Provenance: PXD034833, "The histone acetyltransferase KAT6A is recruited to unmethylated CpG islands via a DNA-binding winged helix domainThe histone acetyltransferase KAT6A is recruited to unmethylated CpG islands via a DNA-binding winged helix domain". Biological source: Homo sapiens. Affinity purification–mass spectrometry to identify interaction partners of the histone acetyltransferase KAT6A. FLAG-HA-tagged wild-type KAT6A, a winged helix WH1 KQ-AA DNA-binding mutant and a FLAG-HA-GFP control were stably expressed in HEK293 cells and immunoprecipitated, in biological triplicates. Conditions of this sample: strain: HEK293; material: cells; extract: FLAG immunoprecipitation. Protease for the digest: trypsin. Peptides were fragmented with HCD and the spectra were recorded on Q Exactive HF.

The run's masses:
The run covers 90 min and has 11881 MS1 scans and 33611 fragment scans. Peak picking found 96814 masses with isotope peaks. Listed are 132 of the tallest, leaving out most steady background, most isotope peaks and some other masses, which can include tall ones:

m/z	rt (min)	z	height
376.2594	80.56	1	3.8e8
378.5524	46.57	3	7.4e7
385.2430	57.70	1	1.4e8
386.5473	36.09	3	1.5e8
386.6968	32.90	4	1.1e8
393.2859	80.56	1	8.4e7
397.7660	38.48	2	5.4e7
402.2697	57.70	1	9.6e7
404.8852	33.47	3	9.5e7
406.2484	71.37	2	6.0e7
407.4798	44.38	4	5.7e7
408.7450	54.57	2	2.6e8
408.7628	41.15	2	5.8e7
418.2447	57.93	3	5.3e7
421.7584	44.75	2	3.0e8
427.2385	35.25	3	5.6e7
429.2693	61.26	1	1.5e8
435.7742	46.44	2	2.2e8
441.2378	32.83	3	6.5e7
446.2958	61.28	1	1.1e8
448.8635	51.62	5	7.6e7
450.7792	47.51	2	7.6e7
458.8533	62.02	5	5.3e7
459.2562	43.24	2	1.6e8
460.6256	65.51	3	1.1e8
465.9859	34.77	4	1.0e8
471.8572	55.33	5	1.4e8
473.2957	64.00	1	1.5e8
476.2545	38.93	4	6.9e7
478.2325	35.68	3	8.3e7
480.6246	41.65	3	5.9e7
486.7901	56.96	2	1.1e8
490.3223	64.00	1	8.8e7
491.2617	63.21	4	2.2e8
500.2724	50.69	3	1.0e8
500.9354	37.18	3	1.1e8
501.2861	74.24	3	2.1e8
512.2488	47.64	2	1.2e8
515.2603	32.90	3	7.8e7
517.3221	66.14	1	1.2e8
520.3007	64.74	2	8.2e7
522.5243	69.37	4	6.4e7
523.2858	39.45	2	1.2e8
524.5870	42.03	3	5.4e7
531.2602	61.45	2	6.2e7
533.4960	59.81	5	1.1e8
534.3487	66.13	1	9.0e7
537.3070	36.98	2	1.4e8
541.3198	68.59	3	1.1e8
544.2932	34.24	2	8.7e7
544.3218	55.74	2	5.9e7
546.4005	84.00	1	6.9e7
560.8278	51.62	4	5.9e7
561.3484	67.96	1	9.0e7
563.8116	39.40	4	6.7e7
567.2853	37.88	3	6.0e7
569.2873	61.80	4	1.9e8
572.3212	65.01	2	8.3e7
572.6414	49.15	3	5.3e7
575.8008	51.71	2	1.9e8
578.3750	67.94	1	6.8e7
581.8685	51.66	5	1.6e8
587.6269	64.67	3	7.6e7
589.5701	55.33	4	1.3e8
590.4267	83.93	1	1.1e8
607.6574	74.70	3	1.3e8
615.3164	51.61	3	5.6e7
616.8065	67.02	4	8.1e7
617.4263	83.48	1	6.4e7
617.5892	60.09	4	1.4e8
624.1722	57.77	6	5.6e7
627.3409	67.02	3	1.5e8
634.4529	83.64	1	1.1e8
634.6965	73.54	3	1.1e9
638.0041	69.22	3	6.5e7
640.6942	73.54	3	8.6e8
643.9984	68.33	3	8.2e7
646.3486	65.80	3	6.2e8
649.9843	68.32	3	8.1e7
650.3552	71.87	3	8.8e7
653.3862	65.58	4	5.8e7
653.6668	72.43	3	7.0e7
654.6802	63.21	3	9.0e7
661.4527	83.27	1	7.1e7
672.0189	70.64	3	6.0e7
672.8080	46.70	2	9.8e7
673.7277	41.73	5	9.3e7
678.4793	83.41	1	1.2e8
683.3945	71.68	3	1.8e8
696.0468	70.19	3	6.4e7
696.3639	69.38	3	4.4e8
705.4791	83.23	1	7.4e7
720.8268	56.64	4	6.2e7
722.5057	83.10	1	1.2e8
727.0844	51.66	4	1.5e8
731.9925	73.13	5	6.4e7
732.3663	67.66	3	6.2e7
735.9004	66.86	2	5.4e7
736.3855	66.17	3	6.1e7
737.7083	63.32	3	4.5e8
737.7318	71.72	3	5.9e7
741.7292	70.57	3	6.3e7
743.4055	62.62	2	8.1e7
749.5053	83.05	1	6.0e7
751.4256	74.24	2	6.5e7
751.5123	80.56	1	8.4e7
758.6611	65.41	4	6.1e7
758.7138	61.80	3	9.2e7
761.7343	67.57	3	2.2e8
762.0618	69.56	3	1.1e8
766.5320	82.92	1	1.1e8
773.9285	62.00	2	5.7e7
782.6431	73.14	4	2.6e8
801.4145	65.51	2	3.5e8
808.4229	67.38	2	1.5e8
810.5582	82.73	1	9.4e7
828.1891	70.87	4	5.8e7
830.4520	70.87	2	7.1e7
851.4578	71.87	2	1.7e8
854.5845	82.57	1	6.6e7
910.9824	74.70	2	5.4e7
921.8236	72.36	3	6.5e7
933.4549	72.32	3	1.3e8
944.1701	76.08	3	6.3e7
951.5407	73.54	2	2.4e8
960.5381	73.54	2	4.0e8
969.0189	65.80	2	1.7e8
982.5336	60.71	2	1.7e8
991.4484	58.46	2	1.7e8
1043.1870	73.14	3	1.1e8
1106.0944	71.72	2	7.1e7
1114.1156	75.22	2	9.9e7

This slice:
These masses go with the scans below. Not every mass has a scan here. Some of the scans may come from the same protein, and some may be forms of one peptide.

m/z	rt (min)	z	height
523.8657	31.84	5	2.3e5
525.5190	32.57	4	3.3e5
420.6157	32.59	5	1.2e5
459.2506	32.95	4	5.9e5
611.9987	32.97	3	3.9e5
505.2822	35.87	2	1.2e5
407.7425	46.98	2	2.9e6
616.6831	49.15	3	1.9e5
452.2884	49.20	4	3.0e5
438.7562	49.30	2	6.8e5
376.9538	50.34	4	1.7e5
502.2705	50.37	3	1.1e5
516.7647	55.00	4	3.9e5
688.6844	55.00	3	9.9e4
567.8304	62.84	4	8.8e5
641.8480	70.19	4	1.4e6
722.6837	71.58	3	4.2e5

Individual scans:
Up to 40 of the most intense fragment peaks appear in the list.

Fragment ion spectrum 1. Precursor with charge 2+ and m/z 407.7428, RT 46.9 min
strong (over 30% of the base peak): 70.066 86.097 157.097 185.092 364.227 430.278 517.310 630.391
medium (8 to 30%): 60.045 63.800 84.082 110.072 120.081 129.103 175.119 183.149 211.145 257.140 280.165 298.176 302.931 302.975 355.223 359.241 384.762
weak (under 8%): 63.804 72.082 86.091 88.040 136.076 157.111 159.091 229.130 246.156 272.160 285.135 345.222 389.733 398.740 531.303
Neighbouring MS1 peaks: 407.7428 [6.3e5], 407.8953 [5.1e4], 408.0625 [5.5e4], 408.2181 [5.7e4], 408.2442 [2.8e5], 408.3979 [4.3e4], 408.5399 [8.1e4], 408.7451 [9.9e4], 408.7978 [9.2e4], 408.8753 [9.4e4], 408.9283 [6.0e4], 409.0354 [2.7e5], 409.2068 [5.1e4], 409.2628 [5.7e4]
Interpreted peaks:
mz,ion
60.045,a1
70.066,imm(P)
86.097,imm(L/I)
157.097,a2
175.119,y1
183.149,internal PL-CO
185.092,b2
211.145,internal PL
229.130,y2-NH3
246.156,y2
272.160,internal LSA
280.165,b3-H2O
298.176,b3
355.223,y7-H2O++
359.241,y3
364.227,y7++
398.740,precursor-H2O++
430.278,y4
517.310,y5
630.391,y6
Leading candidate: SPLSALAR [very high]

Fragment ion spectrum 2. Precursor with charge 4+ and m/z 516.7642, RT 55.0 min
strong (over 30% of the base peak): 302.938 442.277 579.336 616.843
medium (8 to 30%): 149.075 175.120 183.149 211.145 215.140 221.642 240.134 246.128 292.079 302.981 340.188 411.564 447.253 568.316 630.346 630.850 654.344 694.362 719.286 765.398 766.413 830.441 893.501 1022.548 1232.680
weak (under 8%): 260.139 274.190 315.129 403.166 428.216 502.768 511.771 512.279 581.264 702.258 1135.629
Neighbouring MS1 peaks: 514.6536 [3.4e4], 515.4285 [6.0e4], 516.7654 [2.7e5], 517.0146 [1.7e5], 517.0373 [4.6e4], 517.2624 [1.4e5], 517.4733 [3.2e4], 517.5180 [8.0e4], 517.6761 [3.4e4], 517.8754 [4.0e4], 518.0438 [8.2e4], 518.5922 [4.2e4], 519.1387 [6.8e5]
Interpreted peaks:
mz,ion
175.120,y1
183.149,internal IP-CO
211.145,internal IP
221.642,y4++
274.190,y2
292.079,b2
315.129,internal EAN
340.188,internal PLE
403.166,internal C(cam)LE
411.564,y11+++
428.216,internal LEAN
442.277,y4
447.253,y8++
502.768,y9-H2O++
511.771,y9++
568.316,y10++
579.336,y5
616.843,y11++
654.344,internal PLEKAD
694.362,y6
702.258,b6-NH3
719.286,b6
765.398,y7
830.441,y15++
893.501,y8
1022.548,y9
1135.629,y10
1232.680,y11
Leading candidate: MC(cam)LEANIPLEKADHPAVR [very high]

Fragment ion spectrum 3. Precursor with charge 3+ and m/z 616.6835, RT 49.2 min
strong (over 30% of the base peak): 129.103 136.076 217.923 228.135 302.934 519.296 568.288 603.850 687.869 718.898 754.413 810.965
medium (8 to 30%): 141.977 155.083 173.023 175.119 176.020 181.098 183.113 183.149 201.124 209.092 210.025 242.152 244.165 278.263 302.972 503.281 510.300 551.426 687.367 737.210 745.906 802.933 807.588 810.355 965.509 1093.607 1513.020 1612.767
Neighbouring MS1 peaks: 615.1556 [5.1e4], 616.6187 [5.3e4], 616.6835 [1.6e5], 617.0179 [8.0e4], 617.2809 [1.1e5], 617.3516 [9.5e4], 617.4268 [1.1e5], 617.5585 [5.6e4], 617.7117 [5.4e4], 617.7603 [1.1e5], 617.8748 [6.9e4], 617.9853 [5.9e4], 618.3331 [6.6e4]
Interpreted peaks:
mz,ion
136.076,imm(Y)
175.119,y1
228.135,b3
603.850,y10++
718.898,y12++
745.906,y13-NH3++
754.413,y13++
810.965,y14++
965.509,y8
1093.607,y9
Leading candidate: GAVIATELKNNSYKLAR [high]

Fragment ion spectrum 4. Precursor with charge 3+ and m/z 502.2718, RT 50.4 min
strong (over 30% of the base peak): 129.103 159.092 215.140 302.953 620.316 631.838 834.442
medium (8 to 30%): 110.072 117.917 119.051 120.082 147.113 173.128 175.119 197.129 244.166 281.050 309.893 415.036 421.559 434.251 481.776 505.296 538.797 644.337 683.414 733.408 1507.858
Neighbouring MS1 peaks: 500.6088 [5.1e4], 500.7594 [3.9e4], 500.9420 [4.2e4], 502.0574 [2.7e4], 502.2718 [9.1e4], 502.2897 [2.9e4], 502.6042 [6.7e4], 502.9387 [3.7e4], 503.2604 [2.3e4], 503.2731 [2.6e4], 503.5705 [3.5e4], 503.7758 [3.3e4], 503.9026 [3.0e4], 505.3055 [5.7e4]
Interpreted peaks:
mz,ion
159.092,imm(W)
175.119,y1
215.140,a2
421.559,y10+++
434.251,y3
481.776,y8++
505.296,y4
538.797,y9++
620.316,y5
631.838,y10++
733.408,y6
834.442,y7
Leading candidate: ELWNKTIDAMKR [very high]

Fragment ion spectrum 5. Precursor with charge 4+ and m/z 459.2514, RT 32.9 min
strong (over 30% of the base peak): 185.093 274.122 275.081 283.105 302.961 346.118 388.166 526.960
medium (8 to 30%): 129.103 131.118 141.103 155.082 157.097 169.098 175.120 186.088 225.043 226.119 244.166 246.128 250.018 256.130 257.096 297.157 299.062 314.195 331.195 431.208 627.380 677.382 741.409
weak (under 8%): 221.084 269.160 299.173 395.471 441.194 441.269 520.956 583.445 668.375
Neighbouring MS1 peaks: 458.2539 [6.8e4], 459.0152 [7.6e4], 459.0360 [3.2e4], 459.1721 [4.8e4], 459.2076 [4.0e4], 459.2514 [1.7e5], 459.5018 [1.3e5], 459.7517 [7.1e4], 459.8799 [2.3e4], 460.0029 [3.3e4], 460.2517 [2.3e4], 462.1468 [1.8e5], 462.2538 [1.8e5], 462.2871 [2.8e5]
Interpreted peaks:
mz,ion
129.103,y1-H2O
157.097,a2
185.093,b2
226.119,internal APG
244.166,y2
256.130,b3
297.157,internal APGA
314.195,y6++
331.195,y3
395.471,y16++++
526.960,y16+++
627.380,y6
668.375,y13-H2O++
677.382,y13++
741.409,y15++
Leading candidate: SPAPGAPTRSPSTPAKSPK [high]

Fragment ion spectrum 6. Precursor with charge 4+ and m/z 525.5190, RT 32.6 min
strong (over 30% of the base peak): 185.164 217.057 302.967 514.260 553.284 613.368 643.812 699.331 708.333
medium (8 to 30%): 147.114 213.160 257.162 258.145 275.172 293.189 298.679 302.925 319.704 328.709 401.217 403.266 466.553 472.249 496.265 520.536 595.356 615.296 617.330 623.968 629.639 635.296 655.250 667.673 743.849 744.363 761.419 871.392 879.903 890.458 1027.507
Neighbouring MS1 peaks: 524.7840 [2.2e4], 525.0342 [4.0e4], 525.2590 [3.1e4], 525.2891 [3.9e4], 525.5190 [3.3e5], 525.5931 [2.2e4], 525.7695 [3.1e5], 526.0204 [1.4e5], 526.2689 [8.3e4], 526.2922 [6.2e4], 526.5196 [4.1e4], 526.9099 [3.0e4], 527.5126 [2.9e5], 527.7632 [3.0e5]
Interpreted peaks:
mz,ion
147.114,y1
185.164,a2
213.160,b2
257.162,y2-H2O
258.145,y2-NH3
275.172,y2
298.679,b6-NH3++
401.217,internal KGNT
403.266,y3
514.260,y8++
595.356,b6-H2O
613.368,b6
615.296,y10++
629.639,y17+++
635.296,y11-NH3++
643.812,y11++
699.331,y12-H2O++
708.333,y12++
743.849,y13++
761.419,y6
871.392,y16-NH3++
879.903,y16++
890.458,y7
1027.507,y8
Leading candidate: VLKGNTAEGCVHETQEKQK [very high]

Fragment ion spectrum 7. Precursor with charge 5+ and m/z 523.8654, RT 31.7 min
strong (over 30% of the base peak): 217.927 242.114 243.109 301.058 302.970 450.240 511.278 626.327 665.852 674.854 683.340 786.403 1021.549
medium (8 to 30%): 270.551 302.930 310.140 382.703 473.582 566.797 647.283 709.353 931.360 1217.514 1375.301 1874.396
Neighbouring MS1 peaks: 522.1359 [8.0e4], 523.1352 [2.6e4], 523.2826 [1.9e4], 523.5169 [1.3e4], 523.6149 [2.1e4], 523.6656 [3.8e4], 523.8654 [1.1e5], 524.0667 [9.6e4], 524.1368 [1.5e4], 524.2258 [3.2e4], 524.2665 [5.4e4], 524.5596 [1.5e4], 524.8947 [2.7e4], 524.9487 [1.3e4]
Interpreted peaks:
mz,ion
242.114,internal PGS
243.109,b2
382.703,b7-H2O++
450.240,y12+++
511.278,y9++
566.797,y10-H2O++
626.327,y11++
665.852,y12-H2O++
674.854,y12++
683.340,b6
709.353,y13-H2O++
786.403,y15-H2O++
1021.549,y9
Leading candidate: NQKPSQVN(deam)GAPGSPTEPAGQKQHQK picked at isotope +1 [low]

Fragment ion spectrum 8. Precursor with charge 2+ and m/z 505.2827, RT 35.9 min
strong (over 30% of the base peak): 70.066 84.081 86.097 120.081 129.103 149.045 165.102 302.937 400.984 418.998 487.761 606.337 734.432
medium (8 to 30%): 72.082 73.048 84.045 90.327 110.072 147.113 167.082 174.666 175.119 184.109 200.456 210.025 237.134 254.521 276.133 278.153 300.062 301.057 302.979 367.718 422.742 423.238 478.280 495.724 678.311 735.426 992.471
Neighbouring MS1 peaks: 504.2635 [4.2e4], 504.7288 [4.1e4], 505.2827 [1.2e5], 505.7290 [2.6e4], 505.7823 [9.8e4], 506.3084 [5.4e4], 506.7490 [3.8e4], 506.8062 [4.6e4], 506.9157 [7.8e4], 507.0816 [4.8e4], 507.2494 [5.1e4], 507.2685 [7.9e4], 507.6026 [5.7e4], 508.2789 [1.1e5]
Interpreted peaks:
mz,ion
72.082,imm(V)
84.045,imm(Q-NH3)
84.081,imm(K-NH3)
120.081,imm(F)
175.119,y1
276.133,b2
367.718,y6++
423.238,y7-NH3++
478.280,y4
606.337,y5
734.432,y6
Leading candidate: FQKQFGVR [high]

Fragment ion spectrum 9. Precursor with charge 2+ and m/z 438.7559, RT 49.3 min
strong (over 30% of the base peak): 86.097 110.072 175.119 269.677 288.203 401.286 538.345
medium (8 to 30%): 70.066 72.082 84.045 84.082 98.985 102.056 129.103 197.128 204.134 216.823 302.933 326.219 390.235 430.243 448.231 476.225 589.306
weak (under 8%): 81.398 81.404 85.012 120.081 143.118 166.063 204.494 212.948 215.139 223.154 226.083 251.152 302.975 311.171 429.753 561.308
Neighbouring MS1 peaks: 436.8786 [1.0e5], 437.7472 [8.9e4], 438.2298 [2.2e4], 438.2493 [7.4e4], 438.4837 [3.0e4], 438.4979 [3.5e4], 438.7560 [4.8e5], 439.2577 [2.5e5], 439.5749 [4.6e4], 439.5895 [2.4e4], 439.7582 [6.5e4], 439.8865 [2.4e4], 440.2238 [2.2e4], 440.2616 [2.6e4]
Interpreted peaks:
mz,ion
84.045,a1
86.097,imm(L/I)
110.072,imm(H)
175.119,y1
223.154,internal IH-CO
226.083,b2
251.152,internal IH
269.677,y4++
288.203,y2
311.171,a3
326.219,y5++
401.286,y3
429.753,precursor-H2O++
430.243,precursor-NH3++
448.231,a4
476.225,b4
538.345,y4
589.306,b5
Leading candidate: (pyro)-QNIHLIR [moderate]

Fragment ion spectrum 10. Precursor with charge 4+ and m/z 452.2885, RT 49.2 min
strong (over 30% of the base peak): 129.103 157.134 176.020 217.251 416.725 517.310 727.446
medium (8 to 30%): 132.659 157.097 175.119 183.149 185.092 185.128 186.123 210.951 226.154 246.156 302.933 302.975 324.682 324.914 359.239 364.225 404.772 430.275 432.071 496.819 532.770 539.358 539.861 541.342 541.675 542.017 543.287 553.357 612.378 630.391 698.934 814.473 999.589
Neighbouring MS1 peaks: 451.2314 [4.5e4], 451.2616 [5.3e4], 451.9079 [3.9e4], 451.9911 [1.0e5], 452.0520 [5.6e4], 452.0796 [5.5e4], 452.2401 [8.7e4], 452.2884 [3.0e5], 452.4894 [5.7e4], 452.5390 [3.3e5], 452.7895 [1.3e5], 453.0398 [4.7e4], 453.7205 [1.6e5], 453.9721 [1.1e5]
Compared with scan 1, the neutral mass is about 991.65 Da heavier. Shared peaks include that scan's y1, y2, y3, y4, y5, y6 and y7++.
Interpreted peaks:
mz,ion
129.103,internal GV-CO
157.097,internal GV
157.134,a2
175.119,y1
185.092,internal SP
185.128,b2
186.123,internal KG
226.154,internal PK
246.156,y2
359.239,y3
364.225,y7++
430.275,y4
517.310,y5
541.342,y16+++
541.675,y16+++ M+1
612.378,y6-H2O
630.391,y6
698.934,y14++
727.446,y7
814.473,y8
999.589,y10
Leading candidate: ALPKKGVLGKSPLSALAR [very high]

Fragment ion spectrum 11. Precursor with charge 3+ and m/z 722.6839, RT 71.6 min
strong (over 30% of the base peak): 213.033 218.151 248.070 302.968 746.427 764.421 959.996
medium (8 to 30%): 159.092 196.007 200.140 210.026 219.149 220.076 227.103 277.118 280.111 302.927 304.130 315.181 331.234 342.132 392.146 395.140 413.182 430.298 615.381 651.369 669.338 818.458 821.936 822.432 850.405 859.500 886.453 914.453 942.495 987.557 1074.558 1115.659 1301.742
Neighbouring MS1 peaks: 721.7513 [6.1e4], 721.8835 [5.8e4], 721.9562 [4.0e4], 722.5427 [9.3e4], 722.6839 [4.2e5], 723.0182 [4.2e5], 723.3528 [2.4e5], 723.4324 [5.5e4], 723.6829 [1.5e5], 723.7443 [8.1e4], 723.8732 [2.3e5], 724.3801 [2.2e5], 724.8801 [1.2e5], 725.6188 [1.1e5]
Interpreted peaks:
mz,ion
159.092,imm(W)
200.140,y2-H2O
218.151,y2
220.076,a2
227.103,internal PE
248.070,b2
277.118,internal FE
315.181,internal WK
331.234,y3
342.132,internal EDP
392.146,internal FED
395.140,b3
413.182,internal PEW
430.298,y4
615.381,y6
651.369,y11++
669.338,internal PEWKQ
746.427,y7
764.421,y13++
821.936,y14++
822.432,y14++ M+1
859.500,y8
886.453,y15++
959.996,y16++
987.557,y9
1115.659,y10
1301.742,y11
Leading candidate: SC(cam)FEDPEWKQLMGQVLAK [very high]

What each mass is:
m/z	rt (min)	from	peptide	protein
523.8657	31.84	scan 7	NQKPSQVN(deam)GAPGSPTEPAGQKQHQK picked at isotope +1 (uncertain)	MYBBP1A, if the peptide is right
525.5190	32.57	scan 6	VLKGNTAEGCVHETQEKQK	MYBBP1A
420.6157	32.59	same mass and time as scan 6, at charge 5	VLKGNTAEGCVHETQEKQK	MYBBP1A
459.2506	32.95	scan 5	SPAPGAPTRSPSTPAKSPK	MYBBP1A
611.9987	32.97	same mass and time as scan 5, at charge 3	SPAPGAPTRSPSTPAKSPK	MYBBP1A
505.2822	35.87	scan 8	FQKQFGVR	EIF3D
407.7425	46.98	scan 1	SPLSALAR	MYBBP1A
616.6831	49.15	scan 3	GAVIATELKNNSYKLAR	EIF3D
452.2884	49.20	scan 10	ALPKKGVLGKSPLSALAR	MYBBP1A
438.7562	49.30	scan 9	(pyro)-QNIHLIR (uncertain)	RSL24D1, if the peptide is right
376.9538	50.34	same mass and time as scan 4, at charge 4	ELWNKTIDAMKR	RSL24D1
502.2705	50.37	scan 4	ELWNKTIDAMKR	RSL24D1
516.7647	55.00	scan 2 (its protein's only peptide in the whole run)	MC(cam)LEANIPLEKADHPAVR	CGGBP1 (rests on one peptide)
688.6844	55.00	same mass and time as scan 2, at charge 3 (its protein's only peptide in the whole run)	MC(cam)LEANIPLEKADHPAVR	CGGBP1 (rests on one peptide)
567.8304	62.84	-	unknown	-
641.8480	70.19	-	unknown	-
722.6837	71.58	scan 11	SC(cam)FEDPEWKQLMGQVLAK	MYBBP1A

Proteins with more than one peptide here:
- Scans 1, 5, 6, 10 and 11: 5 peptides of Myb-binding protein 1A (MYBBP1A, Q9BQG0). These scans cover residues 933-951, 1045-1062, 1232-1250 and 1280-1297 of its 1328 residues. Scan 7 may belong here too.
- Scans 3 and 8: 2 peptides of Eukaryotic translation initiation factor 3 subunit D (EIF3D, O15371). These scans cover residues 140-147 and 418-434 of its 548 residues.